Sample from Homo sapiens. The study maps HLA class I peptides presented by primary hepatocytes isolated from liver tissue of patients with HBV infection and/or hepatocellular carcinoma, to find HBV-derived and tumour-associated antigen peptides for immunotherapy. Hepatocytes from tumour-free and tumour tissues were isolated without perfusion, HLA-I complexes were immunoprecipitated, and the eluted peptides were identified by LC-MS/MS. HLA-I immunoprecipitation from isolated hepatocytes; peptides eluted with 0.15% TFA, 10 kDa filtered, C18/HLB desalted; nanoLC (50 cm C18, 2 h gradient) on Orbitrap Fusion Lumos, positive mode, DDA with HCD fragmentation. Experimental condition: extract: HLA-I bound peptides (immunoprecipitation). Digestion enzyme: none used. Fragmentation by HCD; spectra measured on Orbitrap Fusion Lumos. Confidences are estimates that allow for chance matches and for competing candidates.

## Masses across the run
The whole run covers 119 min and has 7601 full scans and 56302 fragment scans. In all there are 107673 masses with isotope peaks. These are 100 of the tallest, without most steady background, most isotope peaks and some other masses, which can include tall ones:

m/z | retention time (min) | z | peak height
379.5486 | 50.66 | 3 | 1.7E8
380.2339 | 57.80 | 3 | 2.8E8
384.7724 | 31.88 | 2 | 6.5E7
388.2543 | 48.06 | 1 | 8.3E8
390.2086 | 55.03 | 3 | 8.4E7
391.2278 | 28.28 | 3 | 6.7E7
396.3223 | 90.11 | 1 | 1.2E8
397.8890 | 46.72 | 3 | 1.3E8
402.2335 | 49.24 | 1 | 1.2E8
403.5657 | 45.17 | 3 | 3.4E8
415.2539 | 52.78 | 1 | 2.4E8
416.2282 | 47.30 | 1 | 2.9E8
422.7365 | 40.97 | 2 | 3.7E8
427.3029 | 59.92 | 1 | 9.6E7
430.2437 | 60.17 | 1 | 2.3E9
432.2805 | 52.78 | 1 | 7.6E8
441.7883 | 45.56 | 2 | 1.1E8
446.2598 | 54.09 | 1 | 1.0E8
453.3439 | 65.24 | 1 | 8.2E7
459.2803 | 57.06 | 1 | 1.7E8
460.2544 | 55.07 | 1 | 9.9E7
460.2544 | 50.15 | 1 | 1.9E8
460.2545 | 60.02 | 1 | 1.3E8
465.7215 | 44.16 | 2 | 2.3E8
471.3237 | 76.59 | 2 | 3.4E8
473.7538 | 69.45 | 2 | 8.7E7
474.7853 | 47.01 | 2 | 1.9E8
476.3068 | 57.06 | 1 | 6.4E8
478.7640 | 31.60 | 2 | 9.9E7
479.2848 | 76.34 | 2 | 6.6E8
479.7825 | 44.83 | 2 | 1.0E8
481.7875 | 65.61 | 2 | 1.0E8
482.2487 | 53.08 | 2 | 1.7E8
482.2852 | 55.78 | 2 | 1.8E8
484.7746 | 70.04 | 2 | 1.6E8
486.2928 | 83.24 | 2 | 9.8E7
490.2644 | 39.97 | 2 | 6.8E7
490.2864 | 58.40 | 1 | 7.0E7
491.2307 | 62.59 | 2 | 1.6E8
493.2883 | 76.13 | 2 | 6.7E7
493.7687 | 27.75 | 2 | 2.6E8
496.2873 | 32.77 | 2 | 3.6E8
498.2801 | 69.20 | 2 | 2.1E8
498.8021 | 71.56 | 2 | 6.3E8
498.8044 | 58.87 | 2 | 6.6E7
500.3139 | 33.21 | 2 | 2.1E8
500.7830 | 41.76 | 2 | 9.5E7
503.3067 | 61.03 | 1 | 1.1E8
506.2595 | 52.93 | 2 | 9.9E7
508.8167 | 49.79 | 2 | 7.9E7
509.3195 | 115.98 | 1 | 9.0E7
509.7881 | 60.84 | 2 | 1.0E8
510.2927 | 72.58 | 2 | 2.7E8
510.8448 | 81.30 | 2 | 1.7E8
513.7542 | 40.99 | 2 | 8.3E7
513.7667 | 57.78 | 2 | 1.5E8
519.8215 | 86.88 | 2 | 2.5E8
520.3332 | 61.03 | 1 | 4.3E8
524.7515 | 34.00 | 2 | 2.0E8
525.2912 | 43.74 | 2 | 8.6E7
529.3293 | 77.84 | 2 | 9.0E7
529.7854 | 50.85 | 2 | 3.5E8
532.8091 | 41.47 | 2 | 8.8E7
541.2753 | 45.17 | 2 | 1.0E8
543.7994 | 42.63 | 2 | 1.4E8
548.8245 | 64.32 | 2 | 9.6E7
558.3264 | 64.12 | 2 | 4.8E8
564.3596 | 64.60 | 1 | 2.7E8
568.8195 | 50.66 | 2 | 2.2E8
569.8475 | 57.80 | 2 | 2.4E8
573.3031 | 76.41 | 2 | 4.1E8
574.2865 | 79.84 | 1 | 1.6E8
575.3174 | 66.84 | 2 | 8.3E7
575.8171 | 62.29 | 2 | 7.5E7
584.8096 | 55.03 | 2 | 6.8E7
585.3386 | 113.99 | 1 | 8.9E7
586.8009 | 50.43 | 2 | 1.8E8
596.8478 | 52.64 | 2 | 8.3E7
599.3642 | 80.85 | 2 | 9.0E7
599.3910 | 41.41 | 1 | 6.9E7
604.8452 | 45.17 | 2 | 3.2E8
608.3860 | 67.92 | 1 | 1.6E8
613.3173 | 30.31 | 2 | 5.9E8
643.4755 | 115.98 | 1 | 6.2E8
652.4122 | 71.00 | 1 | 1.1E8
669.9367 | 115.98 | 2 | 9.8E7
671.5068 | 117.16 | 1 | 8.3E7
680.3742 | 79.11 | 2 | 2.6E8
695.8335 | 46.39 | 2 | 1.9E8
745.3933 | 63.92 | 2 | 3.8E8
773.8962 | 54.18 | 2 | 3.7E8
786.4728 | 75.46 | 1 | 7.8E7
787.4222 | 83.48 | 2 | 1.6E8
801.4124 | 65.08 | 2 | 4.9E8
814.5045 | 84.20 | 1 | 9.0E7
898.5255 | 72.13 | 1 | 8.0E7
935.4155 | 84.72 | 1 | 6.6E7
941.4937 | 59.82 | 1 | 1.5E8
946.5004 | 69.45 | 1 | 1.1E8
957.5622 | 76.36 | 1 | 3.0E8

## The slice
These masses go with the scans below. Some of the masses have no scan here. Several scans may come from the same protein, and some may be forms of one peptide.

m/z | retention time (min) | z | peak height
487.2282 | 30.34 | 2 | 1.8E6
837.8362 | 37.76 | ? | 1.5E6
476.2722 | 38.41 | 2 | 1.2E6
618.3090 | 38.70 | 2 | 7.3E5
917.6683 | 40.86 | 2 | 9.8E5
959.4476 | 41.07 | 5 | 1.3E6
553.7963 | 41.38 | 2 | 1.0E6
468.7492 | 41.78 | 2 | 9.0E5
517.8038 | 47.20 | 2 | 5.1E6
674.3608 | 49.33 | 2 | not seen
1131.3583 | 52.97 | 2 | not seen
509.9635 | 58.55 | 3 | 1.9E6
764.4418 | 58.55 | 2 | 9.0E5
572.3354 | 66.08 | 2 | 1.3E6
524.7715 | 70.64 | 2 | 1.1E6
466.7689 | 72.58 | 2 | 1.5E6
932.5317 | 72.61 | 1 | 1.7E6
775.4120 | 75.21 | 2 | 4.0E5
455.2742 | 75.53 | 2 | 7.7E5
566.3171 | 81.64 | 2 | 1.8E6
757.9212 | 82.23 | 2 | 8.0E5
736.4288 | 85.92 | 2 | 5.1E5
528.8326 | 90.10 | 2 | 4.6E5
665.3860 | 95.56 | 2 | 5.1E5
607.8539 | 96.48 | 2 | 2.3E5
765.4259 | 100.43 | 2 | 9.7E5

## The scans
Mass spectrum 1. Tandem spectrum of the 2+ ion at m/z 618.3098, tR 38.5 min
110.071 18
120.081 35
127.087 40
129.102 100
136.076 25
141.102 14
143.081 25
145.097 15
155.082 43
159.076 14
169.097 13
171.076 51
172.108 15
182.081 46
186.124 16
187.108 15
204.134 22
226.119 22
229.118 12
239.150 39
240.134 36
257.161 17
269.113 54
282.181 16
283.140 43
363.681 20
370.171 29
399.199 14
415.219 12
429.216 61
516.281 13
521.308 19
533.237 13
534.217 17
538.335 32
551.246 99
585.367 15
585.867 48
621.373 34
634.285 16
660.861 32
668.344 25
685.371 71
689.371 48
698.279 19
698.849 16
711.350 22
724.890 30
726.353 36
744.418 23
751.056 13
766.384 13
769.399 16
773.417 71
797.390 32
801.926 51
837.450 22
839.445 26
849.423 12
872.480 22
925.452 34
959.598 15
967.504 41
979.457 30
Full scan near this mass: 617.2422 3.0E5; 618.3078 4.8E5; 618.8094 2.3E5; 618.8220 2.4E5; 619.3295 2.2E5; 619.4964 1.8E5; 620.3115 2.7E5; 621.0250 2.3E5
Top candidate: KQPAIM(+15.99)PGQSY
Reliability: 99%
Protein: Heterogeneous nuclear ribonucleoprotein L (HNRNPL, P14866)
Identified fragments:
y1	182.081
y2	269.113
y5	551.246
y6	698.279
y9	979.457
b2	257.161
b5	538.335
b6	685.371
b8	839.445
b9	967.504
y5-H2O	533.237
y5-NH3	534.217
y6-CH4SO	634.285
b2-H2O	239.150
b2-NH3	240.134
b5-NH3	521.308
b6-CH4SO	621.373
b6-NH3	668.344
PAI internal	282.181
PGQ internal	283.140
PGQS internal	370.171
PAIM(+15.99) internal	429.216
Imm-Y	136.076

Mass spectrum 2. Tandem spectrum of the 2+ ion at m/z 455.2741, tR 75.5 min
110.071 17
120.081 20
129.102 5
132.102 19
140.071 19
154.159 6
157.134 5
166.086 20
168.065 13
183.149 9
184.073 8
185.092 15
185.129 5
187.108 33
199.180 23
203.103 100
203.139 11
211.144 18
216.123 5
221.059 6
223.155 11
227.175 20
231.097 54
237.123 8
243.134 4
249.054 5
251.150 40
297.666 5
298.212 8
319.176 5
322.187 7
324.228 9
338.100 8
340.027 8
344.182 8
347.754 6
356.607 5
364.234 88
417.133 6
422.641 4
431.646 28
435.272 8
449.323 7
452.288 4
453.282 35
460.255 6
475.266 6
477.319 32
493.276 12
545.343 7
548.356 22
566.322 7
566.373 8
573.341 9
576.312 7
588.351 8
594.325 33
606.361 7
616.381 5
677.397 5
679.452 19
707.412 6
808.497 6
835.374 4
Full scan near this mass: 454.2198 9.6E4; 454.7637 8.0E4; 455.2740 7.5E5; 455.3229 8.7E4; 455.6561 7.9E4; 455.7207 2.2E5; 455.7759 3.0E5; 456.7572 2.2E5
Top candidate: TELIHIAL
Reliability: 99%
Protein: All trans-polyprenyl-diphosphate synthase PDSS2 (PDSS2, Q86YH6)
Identified fragments:
y1	132.102
y2	203.139
y4	453.282
y6	679.452
y7	808.497
b2	231.097
b3	344.182
b5	594.325
b5 2+	297.666
b6	707.412
y2-H2O	185.129
y3-H2O	298.212
y4-H2O	435.272
b5-H2O	576.312
a2	203.103
HIA internal	322.187
LIH internal	364.234
LIHI internal	477.319
ELIH internal	493.276
Imm-H	110.071

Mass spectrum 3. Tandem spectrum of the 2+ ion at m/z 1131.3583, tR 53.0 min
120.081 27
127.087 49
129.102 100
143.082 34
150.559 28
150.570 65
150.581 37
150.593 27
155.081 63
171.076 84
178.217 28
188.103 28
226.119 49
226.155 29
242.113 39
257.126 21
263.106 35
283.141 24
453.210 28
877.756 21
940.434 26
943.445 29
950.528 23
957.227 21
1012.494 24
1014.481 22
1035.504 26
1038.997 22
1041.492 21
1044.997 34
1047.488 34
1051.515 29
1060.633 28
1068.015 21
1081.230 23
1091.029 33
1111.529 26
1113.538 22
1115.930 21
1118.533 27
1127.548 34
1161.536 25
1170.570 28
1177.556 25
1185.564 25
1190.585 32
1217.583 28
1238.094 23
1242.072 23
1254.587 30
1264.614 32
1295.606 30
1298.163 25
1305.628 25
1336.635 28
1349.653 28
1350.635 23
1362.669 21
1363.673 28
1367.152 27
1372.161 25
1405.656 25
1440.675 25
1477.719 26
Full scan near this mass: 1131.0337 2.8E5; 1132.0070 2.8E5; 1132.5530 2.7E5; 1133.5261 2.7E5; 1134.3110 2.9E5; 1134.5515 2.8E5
Top candidate: no reliable match

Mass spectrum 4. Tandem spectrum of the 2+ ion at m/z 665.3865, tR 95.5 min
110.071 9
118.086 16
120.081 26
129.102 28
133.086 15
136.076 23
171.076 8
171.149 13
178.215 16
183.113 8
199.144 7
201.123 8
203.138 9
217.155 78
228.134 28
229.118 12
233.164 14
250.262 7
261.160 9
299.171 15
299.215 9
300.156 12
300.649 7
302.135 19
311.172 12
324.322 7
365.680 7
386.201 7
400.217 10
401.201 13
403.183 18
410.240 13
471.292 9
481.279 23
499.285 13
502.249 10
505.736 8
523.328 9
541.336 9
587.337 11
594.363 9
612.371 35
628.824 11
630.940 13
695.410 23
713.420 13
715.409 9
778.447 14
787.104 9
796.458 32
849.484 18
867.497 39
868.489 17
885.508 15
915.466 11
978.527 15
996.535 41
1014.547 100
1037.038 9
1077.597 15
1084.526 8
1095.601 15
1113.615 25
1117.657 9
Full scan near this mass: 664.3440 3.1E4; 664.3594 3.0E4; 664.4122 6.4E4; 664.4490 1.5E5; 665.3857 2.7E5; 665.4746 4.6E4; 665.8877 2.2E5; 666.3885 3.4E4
Top candidate: AGVASLLTTAEVVV
Reliability: 99%
Protein: 60 kDa heat shock protein, mitochondrial (HSPD1, P10809)
Identified fragments:
y1	118.086
y2	217.155
b3	228.134
b4	299.171
b5	386.201
b6	499.285
b7	612.371
b8	713.420
b10	885.508
b11	1014.547
b12	1113.615
y2-H2O	199.144
b6-H2O	481.279
b7-H2O	594.363
b8-H2O	695.410
b9-H2O	796.458
b10-H2O	867.497
b11-H2O	996.535
b12-H2O	1095.601
a6	471.292
SL-H2O internal	183.113
SL internal	201.123
EV internal	229.118
AEV internal	300.156
TAE internal	302.135
TAEV internal	401.201
TTAE internal	403.183

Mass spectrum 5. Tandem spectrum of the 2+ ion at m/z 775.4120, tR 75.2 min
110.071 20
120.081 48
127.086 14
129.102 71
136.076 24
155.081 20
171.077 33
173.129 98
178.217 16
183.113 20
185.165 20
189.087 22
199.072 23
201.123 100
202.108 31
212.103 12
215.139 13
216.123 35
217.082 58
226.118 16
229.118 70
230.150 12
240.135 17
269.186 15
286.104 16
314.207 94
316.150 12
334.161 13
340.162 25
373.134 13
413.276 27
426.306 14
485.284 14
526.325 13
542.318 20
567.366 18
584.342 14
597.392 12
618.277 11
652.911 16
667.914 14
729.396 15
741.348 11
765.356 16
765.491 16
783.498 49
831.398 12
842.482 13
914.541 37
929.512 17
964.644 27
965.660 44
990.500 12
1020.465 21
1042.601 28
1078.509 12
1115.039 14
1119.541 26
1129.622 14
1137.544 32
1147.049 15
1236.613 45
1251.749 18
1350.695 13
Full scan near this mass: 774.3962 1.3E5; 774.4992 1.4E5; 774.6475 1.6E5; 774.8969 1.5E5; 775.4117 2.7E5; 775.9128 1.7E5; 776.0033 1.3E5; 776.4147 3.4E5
Top candidate: SLIVEKIMQSSSEV
Reliability: 99%
Protein: 60 kDa heat shock protein, mitochondrial (HSPD1, P10809)
Identified fragments:
y3	334.161
y10	1137.544
y11	1236.613
b2	201.123
b3	314.207
b4	413.276
b5	542.318
b7	783.498
b8	914.541
b9	1042.601
b10	1129.622
y2-H2O	229.118
y3-H2O	316.150
y6-H2O	618.277
y9-H2O	990.500
y10-H2O	1119.541
b2-H2O	183.113
b7-H2O	765.491
a2	173.129
SE-CO internal	189.087
SE-H2O internal	199.072
SE internal	217.082

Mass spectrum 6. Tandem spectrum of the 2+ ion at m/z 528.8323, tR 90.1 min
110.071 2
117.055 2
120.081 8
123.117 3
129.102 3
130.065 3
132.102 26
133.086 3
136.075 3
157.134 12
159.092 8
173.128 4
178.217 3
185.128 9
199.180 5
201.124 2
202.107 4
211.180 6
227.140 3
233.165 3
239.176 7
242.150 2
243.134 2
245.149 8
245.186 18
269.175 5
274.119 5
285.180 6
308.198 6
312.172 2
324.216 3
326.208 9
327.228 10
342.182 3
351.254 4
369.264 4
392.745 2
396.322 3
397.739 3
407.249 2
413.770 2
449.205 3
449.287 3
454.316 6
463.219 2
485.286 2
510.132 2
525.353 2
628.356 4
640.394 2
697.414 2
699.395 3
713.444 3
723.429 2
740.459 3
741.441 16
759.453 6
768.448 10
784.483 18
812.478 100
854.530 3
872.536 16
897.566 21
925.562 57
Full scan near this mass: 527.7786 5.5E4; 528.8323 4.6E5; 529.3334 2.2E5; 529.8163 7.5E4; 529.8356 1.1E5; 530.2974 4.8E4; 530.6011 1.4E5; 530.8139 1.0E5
Top candidate: ALLRWTALL
Reliability: 99%
Protein: Solute carrier family 2, facilitated glucose transporter member 10 (SLC2A10, O95528)
Identified fragments:
y1	132.102
y2	245.186
y6	759.453
y7	872.536
b2	185.128
b4	454.316
b5	640.394
b6	741.441
b7	812.478
b8	925.562
y7-H2O	854.530
b6-H2O	723.429
b7-H2O 2+	397.739
a2	157.134
a6	713.444
a7	784.483
a8	897.566
Imm-W	159.092

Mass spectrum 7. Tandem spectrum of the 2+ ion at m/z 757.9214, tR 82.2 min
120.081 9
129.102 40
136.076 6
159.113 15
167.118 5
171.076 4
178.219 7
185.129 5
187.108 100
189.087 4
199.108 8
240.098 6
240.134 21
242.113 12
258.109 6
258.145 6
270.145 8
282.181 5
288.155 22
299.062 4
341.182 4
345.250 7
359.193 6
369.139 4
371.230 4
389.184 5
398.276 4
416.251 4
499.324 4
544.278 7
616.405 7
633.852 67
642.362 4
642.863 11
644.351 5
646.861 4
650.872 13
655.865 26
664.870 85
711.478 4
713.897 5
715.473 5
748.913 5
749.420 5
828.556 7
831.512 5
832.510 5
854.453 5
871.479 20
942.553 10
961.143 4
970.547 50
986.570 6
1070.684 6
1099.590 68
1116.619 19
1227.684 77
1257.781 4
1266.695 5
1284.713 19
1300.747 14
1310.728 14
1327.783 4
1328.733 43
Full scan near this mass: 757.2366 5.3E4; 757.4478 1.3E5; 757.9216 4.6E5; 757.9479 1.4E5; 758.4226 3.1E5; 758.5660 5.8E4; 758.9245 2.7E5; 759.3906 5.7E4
Top candidate: (+42.01)-AQFVRNLVEKTPA
Reliability: 99%
Protein: ATP synthase F(0) complex subunit g, mitochondrial (ATP5MG, O75964)
Identified fragments:
y2	187.108
y3	288.155
y4	416.251
b2	242.113
b3	389.184
b5	644.351
b7	871.479
b8	970.547
b9	1099.590
b10	1227.684
b11	1328.733
b11 2+	664.870
y3-H2O	270.145
b7-NH3	854.453
b11-H2O	1310.728
b11-H2O 2+	655.865
a8	942.553
p-H2O 2+	748.913
TP internal	199.108
EK-H2O internal	240.134
EK internal	258.145
EKT-H2O internal	341.182
EKT internal	359.193
Imm-F	120.081
p-H2O 2+ M+1	749.420
Probably co-isolated: SVEQEILVTGIKVV, 2+, precursor 757.45. Ions: y3 345.250, y6 616.405, y7 715.473, y8 828.556, y10 1070.684, y12 1327.783

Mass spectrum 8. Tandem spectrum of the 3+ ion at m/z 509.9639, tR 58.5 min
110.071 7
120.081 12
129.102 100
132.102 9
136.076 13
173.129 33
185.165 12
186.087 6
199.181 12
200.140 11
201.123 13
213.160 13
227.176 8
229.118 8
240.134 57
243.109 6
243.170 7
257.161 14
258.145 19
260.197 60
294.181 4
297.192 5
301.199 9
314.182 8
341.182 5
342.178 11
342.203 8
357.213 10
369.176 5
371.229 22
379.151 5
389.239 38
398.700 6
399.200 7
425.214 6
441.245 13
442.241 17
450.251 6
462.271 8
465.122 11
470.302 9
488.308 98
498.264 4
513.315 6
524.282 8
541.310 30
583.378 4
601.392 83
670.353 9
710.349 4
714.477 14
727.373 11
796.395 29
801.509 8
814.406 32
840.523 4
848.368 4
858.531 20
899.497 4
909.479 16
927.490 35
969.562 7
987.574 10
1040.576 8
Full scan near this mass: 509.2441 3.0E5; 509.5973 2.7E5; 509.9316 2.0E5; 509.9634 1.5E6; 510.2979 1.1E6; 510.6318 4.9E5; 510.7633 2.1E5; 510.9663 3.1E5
Top candidate: AKNAGVEGSLIVEKI
Reliability: 95%
Protein: 60 kDa heat shock protein, mitochondrial (HSPD1, P10809)
Identified fragments:
y1	132.102
y2	260.197
y3	389.239
y4	488.308
y5	601.392
y5 2+	301.199
y6	714.477
y7	801.509
y8	858.531
y9	987.574
b2	200.140
b3	314.182
b5	442.241
b6	541.310
b7	670.353
b8	727.373
b9	814.406
b10	927.490
b11	1040.576
y2-NH3	243.170
y3-H2O	371.229
y4-H2O	470.302
y5-H2O	583.378
y8-H2O	840.523
y9-H2O	969.562
b5-NH3	425.214
b6-NH3	524.282
b8-NH3	710.349
b9-H2O	796.395
b9-H2O 2+	398.700
b10-H2O	909.479
a6	513.315
a10	899.497
SL-CO internal	173.129
IV-CO internal	185.165
NA internal	186.087
LI-CO internal	199.181
SL internal	201.123
IV internal	213.160
LI internal	227.176
VE internal	229.118
EK-H2O internal	240.134
NAG internal	243.109
EK internal	258.145
NAGV internal	342.178
IVE internal	342.203
VEK internal	357.213

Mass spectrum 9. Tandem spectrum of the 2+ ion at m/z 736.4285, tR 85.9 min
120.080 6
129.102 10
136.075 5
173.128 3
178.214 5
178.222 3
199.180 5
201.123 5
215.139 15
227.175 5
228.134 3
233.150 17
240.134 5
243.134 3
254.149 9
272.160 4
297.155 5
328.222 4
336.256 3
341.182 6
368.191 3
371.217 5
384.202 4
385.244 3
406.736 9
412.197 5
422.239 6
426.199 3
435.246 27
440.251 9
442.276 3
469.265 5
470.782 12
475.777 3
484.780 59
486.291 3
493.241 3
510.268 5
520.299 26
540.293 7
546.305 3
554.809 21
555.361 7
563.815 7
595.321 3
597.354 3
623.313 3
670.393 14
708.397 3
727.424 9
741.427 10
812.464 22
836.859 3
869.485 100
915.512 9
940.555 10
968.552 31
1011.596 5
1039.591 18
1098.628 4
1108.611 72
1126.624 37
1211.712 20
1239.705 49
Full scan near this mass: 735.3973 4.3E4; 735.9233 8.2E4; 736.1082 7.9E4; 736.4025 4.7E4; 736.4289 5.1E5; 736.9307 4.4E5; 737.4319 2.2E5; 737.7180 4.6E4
Top candidate: RTALLDAAGVASLLT
Reliability: 99%
Protein: 60 kDa heat shock protein, mitochondrial (HSPD1, P10809)
Identified fragments:
y2	233.150
b4	442.276
b5	555.361
b6	670.393
b7	741.427
b7 2+	371.217
b8	812.464
b8 2+	406.736
b9	869.485
b9 2+	435.246
b10	968.552
b10 2+	484.780
b11	1039.591
b11 2+	520.299
b12	1126.624
b12 2+	563.815
b13	1239.705
y2-H2O	215.139
y3-H2O	328.222
y5-H2O	486.291
b10-H2O 2+	475.777
b12-H2O	1108.611
b12-H2O 2+	554.809
a10	940.555
a11	1011.596
a12	1098.628
a13	1211.712
p-H2O 2+	727.424
SL-CO internal	173.128
LL-CO internal	199.180
SL internal	201.123
LL internal	227.175
AGV internal	228.134
ASL-H2O internal	254.149
ASL internal	272.160
ASLL internal	385.244

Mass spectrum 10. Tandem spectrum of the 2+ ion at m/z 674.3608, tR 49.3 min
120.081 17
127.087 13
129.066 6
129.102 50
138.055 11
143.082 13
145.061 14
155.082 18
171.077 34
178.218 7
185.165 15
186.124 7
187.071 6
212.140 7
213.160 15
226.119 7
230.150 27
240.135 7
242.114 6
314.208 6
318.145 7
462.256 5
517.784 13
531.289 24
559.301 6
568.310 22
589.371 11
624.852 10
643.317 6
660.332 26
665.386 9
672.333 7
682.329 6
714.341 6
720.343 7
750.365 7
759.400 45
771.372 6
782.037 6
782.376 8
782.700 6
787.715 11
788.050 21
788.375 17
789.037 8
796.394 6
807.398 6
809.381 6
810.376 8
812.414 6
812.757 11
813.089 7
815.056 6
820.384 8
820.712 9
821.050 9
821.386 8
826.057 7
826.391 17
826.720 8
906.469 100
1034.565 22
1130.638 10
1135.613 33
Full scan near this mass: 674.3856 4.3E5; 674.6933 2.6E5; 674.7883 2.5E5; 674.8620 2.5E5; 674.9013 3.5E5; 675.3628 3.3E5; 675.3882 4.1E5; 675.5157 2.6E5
Top candidate: not identified

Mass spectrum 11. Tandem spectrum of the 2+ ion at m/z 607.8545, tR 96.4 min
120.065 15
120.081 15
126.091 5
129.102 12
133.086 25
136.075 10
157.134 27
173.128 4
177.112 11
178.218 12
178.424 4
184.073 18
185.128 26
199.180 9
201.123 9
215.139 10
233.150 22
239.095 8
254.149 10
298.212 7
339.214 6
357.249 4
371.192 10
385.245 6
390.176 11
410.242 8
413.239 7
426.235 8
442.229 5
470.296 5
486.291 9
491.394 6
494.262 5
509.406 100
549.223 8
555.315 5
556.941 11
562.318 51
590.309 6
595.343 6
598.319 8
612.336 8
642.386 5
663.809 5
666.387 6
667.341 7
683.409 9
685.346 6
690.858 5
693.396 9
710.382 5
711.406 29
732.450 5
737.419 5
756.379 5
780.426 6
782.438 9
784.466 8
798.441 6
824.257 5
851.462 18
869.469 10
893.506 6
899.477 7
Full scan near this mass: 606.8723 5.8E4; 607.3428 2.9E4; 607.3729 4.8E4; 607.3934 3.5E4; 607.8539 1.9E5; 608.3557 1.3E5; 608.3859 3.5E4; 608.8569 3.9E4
Compared with scan 9, this peptide measures about 257.15 Da lighter. Shared peaks include that scan's y2. Shifted by that mass: that scan's b4 to 185.128 (b2 here), b5 to 298.212 (b3 here), b6 to 413.239 (b4 here), b8 to 555.315 (b6 here), b9 to 612.336 (b7 here).
Top candidate: ALLDAAGVASLLT
Reliability: 99%
Protein: 60 kDa heat shock protein, mitochondrial (HSPD1, P10809)
Identified fragments:
y1	120.065
y2	233.150
b2	185.128
b3	298.212
b4	413.239
b6	555.315
b7	612.336
b8	711.406
b9	782.438
b10	869.469
y2-H2O	215.139
y5-H2O	486.291
y7-H2O	642.386
y10-H2O	899.477
b8-H2O	693.396
b10-H2O	851.462
a2	157.134
a4	385.245
a8	683.409
LDAA internal	371.192

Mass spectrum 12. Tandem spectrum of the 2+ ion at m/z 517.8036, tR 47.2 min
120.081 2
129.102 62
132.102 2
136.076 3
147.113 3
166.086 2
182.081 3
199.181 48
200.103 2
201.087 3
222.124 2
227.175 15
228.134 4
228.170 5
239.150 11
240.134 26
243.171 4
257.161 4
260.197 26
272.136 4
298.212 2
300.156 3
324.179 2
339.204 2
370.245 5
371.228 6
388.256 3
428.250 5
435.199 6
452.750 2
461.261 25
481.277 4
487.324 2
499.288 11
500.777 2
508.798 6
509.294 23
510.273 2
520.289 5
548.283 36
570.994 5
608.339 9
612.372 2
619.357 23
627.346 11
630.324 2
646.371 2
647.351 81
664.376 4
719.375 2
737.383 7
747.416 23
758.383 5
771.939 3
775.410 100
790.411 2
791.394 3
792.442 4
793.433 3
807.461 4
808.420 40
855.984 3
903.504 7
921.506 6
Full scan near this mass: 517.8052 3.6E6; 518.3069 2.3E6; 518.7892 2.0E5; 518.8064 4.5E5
Top candidate: RDYLVQKL
Reliability: 99%
Protein: Vacuolar protein sorting-associated protein 11 homolog (VPS11, Q9H270)
Identified fragments:
y1	132.102
y2	260.197
y3	388.256
y4	487.324
b2	272.136
b3	435.199
b4	548.283
b5	647.351
b5 2+	324.179
b6	775.410
b7	903.504
y2-NH3	243.171
y3-H2O	370.245
y3-NH3	371.228
b5-NH3	630.324
b6-NH3	758.383
a4	520.289
a5	619.357
a6	747.416
p-H2O 2+	508.798
p-NH3 2+	509.294
VQ internal	228.134
QK internal	257.161
Imm-Y	136.076
Probably co-isolated: IIAEVKAQY, 2+, precursor 517.80. Ions: y1 182.081, b2 227.175, b3 298.212, y5 608.339, y6 737.383, y7 808.420, y8 921.506

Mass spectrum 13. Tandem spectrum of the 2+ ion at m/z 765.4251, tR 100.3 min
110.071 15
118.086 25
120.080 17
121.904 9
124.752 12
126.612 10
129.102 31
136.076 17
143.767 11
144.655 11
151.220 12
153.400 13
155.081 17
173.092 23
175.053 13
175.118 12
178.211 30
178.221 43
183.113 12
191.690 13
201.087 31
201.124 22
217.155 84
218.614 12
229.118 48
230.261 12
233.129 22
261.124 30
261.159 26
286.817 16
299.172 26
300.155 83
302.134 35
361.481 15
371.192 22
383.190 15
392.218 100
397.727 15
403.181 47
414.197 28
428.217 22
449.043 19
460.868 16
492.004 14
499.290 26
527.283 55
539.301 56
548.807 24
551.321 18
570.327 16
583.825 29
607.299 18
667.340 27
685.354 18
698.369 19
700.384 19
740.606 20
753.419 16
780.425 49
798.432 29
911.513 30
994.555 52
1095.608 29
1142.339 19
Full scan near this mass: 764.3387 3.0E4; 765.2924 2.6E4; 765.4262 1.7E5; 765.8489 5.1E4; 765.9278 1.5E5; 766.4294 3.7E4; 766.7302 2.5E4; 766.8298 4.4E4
Top candidate: LDAAGVASLLTTAEVV
Reliability: 99%
Protein: 60 kDa heat shock protein, mitochondrial (HSPD1, P10809)
Identified fragments:
y1	118.086
y2	217.155
b2	229.118
b3	300.155
b4	371.192
b5	428.217
b6	527.283
b8	685.354
b9	798.432
b10	911.513
b8-H2O	667.340
b9-H2O	780.425
b11-H2O	994.555
b12-H2O	1095.608
a2	201.124
a6	499.290
AAGV internal	299.172
TAE internal	302.134
TTAE internal	403.181

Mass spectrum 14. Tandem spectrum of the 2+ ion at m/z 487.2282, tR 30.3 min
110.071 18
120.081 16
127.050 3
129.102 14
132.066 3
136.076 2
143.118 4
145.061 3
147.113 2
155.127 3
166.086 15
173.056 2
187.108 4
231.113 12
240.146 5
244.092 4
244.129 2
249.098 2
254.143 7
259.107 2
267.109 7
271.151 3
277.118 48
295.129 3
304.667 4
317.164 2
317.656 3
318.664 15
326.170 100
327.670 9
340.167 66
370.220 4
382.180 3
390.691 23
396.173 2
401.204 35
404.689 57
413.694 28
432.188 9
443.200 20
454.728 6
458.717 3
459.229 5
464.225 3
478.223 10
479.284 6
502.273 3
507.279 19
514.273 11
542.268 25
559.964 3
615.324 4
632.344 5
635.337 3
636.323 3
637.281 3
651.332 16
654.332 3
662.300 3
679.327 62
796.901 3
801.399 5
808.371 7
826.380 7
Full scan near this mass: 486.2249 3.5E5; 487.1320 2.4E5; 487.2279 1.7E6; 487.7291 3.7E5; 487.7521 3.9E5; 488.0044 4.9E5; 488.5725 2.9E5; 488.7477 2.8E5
Top candidate: GDNRVHEF
Reliability: 99%
Protein: Suppressor of fused homolog (SUFU, Q9UMX1)
Identified fragments:
y1	166.086
y2	295.129
y3	432.188
y6	801.399
y6 2+	401.204
y7 2+	458.717
b2	173.056
b4	443.200
b5	542.268
b6	679.327
b6 2+	340.167
b7	808.371
b7 2+	404.689
y2-H2O	277.118
b6-NH3	662.300
b7-NH3 2+	396.173
a2	145.061
a5	514.273
a6	651.332
p-H2O 2+	478.223
HE-H2O internal	249.098
HE internal	267.109
NR internal	271.151
NRV internal	370.220
NRVH internal	507.279
Imm-H	110.071
Imm-F	120.081

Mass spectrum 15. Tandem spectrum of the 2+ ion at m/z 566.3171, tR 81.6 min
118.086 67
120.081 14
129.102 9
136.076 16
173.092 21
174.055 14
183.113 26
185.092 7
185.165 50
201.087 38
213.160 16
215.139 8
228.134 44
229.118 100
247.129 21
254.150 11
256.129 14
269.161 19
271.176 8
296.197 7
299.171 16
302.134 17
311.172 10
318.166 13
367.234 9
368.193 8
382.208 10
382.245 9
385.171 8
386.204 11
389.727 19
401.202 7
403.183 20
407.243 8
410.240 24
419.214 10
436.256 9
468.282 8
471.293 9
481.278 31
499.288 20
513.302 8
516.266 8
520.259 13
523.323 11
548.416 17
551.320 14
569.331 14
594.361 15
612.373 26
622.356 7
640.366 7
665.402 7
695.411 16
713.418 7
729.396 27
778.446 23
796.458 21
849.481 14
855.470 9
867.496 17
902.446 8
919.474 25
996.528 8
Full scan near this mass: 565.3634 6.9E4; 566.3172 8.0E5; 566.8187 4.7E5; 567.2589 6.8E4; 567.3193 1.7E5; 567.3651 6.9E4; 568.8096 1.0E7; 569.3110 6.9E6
Against scan 4, the neutral mass is about 198.14 Da lighter. Recurring here: scan 4's b3, b4, b5, b6, b7, b8 and y1.
Top candidate: AGVASLLTTAEV
Reliability: 99%
Protein: 60 kDa heat shock protein, mitochondrial (HSPD1, P10809)
Identified fragments:
y1	118.086
y2	247.129
y3	318.166
y4	419.214
y5	520.259
b3	228.134
b4	299.171
b5	386.204
b6	499.288
b7	612.373
b8	713.418
y2-H2O	229.118
y4-H2O	401.202
b5-H2O	368.193
b6-H2O	481.278
b7-H2O	594.361
b8-H2O	695.411
b9-H2O	796.458
b10-H2O	867.496
b11-H2O	996.528
a4	271.176
a6	471.293
TA internal	173.092
AE internal	201.087
LT internal	215.139
TAE internal	302.134
TTAE internal	403.183

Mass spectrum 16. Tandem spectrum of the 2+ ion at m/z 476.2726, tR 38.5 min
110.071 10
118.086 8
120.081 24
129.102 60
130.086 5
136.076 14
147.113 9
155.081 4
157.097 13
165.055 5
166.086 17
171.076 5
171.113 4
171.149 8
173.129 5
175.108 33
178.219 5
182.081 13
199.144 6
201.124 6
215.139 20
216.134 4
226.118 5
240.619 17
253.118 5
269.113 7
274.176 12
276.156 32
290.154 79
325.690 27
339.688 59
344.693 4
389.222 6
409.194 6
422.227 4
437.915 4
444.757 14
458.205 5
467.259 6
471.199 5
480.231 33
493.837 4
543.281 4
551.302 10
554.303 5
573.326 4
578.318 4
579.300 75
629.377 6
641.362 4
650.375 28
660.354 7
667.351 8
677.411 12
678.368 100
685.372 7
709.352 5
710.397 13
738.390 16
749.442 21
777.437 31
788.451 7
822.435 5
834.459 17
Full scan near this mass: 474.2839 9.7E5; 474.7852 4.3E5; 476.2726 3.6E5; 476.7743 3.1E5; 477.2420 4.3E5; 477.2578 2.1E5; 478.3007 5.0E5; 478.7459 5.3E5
Top candidate: RDHAVVVGV
Reliability: 99%
Protein: rRNA 2'-O-methyltransferase fibrillarin (FBL, P22087) (or a close relative)
Identified fragments:
y1	118.086
y2	175.108
y3	274.176
b3	409.194
b4	480.231
b4 2+	240.619
b5	579.300
b5 2+	290.154
b6	678.368
b6 2+	339.688
b7	777.437
b7 2+	389.222
b8	834.459
y2-H2O	157.097
b6-H2O	660.354
a5	551.302
a6	650.375
a7	749.442
AV internal	171.113
VV-CO internal	171.149
VV internal	199.144
Imm-H	110.071

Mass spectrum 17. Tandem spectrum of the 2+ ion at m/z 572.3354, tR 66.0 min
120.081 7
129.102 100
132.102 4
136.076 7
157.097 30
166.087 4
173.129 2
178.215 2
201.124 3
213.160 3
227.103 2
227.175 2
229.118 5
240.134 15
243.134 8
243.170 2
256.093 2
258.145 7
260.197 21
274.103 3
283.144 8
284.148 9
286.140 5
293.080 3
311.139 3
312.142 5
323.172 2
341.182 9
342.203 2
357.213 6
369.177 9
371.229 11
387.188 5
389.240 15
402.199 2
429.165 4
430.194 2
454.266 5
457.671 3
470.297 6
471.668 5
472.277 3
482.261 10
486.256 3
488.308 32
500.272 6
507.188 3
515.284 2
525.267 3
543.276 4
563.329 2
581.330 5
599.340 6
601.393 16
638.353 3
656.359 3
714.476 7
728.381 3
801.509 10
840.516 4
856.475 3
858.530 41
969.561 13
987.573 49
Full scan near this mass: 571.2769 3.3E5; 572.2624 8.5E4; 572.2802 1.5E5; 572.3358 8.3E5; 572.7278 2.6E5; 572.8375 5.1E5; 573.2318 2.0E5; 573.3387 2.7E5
Relative to scan 8, this peptide measures about 384.21 Da lighter. Recurring here: scan 8's y2, y3, y4, y5, y6, y7, y8 and y9. Moved by the same mass: that scan's b6 to 157.097 (b2 here), b7 to 286.140 (b3 here), b9 to 430.194 (b5 here), b10 to 543.276 (b6 here), b11 to 656.359 (b7 here).
Top candidate: GVEGSLIVEKI
Reliability: 99%
Protein: 60 kDa heat shock protein, mitochondrial (HSPD1, P10809)
Identified fragments:
y1	132.102
y2	260.197
y3	389.240
y4	488.308
y5	601.393
y6	714.476
y7	801.509
y8	858.530
y9	987.573
b2	157.097
b3	286.140
b5	430.194
b6	543.276
b7	656.359
y2-NH3	243.170
y3-H2O	371.229
y4-H2O	470.297
y8-H2O	840.516
y9-H2O	969.561
b6-H2O	525.267
b7-H2O	638.353
a2	129.102
a3	258.145
a5	402.199
a6	515.284
p-H2O 2+	563.329
SL-CO internal	173.129
SL internal	201.124
IV internal	213.160
LI internal	227.175
VE internal	229.118
EGS-H2O internal	256.093
EGS internal	274.103
IVE internal	342.203
VEK internal	357.213
EGSL internal	387.188

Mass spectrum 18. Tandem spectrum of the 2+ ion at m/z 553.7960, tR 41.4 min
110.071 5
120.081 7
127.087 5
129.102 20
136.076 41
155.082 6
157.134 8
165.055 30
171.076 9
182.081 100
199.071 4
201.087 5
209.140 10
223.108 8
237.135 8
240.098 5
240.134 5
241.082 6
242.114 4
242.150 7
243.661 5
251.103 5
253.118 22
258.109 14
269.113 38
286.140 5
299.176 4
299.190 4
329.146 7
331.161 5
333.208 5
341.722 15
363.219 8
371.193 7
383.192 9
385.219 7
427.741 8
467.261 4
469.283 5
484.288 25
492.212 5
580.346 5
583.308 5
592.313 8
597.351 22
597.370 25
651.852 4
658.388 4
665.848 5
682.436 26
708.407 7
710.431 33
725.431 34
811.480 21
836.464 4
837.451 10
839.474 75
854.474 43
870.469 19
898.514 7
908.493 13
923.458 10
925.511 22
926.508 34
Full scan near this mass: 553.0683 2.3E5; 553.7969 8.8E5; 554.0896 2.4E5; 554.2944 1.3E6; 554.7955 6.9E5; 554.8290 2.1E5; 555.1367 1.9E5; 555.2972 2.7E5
Top candidate: KQQVLQEAY
Reliability: 99%
Protein: Arsenite methyltransferase (AS3MT, Q9HBK9)
Identified fragments:
y1	182.081
y2	253.118
b3	385.219
b4	484.288
b5	597.370
b5 2+	299.190
b6	725.431
b6 2+	363.219
b7	854.474
b7 2+	427.741
b8	925.511
y4-H2O	492.212
b2-NH3	240.134
b4-NH3	467.261
b5-NH3	580.346
b6-NH3	708.407
b7-H2O	836.464
b7-NH3	837.451
EA internal	201.087
QE-H2O internal	240.098
LQ internal	242.150
QE internal	258.109
QEA internal	329.146
LQE internal	371.193
Imm-Y	136.076
Probably co-isolated: AIRQQIESY, 2+, precursor 554.29. Ions: y2 269.113, b5 597.351, b6 710.431, b7 839.474, y7 923.458, b8 926.508

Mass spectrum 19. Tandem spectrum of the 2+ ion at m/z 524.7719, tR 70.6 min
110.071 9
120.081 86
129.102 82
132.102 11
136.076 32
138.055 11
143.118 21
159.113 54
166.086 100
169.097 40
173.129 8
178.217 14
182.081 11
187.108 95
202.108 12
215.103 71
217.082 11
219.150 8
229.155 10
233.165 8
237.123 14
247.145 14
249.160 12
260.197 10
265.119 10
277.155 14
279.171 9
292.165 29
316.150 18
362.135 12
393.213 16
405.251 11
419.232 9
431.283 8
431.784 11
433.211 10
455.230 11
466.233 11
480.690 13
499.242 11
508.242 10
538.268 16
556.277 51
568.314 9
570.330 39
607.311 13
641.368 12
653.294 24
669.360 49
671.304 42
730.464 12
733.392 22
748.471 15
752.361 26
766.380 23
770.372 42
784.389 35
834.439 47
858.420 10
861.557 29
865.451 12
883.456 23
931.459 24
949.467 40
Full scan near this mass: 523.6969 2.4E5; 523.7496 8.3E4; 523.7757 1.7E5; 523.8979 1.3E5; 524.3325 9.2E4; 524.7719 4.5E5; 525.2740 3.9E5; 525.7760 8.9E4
Top candidate: VDTYKYLF
Reliability: 99%
Protein: mRNA turnover protein 4 homolog (MRTO4, Q9UKD2)
Identified fragments:
y1	166.086
y2	279.171
y4	570.330
y5	733.392
y6	834.439
y7	949.467
b2	215.103
b3	316.150
b5	607.311
b6	770.372
b7	883.456
y4-NH3 2+	277.155
y7-H2O	931.459
y7-H2O 2+	466.233
b6-H2O	752.361
b7-H2O	865.451
a2	187.108
DT internal	217.082
TY-CO internal	237.123
TY internal	265.119
YK internal	292.165
TYK internal	393.213
KYL internal	405.251
YKY internal	455.230
DTYK internal	508.242
TYKY internal	556.277
YKYL internal	568.314
Imm-F	120.081
Imm-Y	136.076

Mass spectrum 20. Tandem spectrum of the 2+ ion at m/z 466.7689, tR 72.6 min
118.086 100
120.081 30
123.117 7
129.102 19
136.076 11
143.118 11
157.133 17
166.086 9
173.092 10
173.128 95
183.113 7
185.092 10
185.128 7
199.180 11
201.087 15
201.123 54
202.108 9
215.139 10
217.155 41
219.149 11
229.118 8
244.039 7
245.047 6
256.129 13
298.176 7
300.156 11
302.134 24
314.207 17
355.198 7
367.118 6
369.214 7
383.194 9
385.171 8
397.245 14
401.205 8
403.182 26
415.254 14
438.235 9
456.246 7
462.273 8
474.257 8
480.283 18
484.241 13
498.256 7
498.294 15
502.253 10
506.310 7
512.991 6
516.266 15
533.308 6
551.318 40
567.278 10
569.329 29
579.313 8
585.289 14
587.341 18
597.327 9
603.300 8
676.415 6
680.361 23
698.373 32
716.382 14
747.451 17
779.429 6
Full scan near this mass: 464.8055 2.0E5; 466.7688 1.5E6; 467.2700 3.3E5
Compared with scan 4, the neutral mass is about 397.24 Da lighter. Recurring here: that scan's y1 and y2. Moved by the same mass: that scan's b12 to 716.382 (b7 here).
Top candidate: SLLTTAEVV
Reliability: 99%
Protein: 60 kDa heat shock protein, mitochondrial (HSPD1, P10809)
Identified fragments:
y1	118.086
y2	217.155
b2	201.123
b3	314.207
b4	415.254
b6	587.341
b7	716.382
b2-H2O	183.113
b4-H2O	397.245
b5-H2O	498.294
b6-H2O	569.329
b7-H2O	698.373
a2	173.128
TA internal	173.092
AE internal	201.087
LT internal	215.139
EV internal	229.118
AEV internal	300.156
TAE internal	302.134
TAEV internal	401.205
TTAE internal	403.182

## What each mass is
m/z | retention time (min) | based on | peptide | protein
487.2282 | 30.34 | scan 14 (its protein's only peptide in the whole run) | GDNRVHEF | SUFU (rests on one peptide)
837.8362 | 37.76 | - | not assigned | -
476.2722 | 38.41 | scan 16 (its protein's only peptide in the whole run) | RDHAVVVGV | FBL (or a close relative) (rests on one peptide)
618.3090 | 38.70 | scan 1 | KQPAIM(+15.99)PGQSY | HNRNPL
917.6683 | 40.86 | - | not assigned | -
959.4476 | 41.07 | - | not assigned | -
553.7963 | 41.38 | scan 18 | KQQVLQEAY | AS3MT
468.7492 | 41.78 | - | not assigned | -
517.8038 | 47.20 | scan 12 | RDYLVQKL | VPS11
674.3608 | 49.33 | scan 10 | not assigned | -
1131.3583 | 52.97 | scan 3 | not assigned | -
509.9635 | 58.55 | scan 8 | AKNAGVEGSLIVEKI | HSPD1
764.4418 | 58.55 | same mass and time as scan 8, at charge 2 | AKNAGVEGSLIVEKI | HSPD1
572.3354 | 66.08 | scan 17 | GVEGSLIVEKI | HSPD1
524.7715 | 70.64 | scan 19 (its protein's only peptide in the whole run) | VDTYKYLF | MRTO4 (rests on one peptide)
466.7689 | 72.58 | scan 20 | SLLTTAEVV | HSPD1
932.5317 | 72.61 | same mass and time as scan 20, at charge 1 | SLLTTAEVV | HSPD1
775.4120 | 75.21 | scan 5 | SLIVEKIMQSSSEV | HSPD1
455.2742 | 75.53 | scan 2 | TELIHIAL | PDSS2
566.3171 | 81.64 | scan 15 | AGVASLLTTAEV | HSPD1
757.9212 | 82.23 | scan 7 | (+42.01)-AQFVRNLVEKTPA | ATP5MG
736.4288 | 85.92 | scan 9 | RTALLDAAGVASLLT | HSPD1
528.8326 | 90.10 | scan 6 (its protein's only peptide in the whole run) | ALLRWTALL | SLC2A10 (rests on one peptide)
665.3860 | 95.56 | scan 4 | AGVASLLTTAEVVV | HSPD1
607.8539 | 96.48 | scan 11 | ALLDAAGVASLLT | HSPD1
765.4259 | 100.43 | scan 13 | LDAAGVASLLTTAEVV | HSPD1

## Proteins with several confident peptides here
- Scans 4, 5, 8, 9, 11, 13, 15, 17 and 20: 9 peptides of 60 kDa heat shock protein, mitochondrial (HSPD1, P10809). These scans cover residues 480-501 and 526-546 of its 573 residues.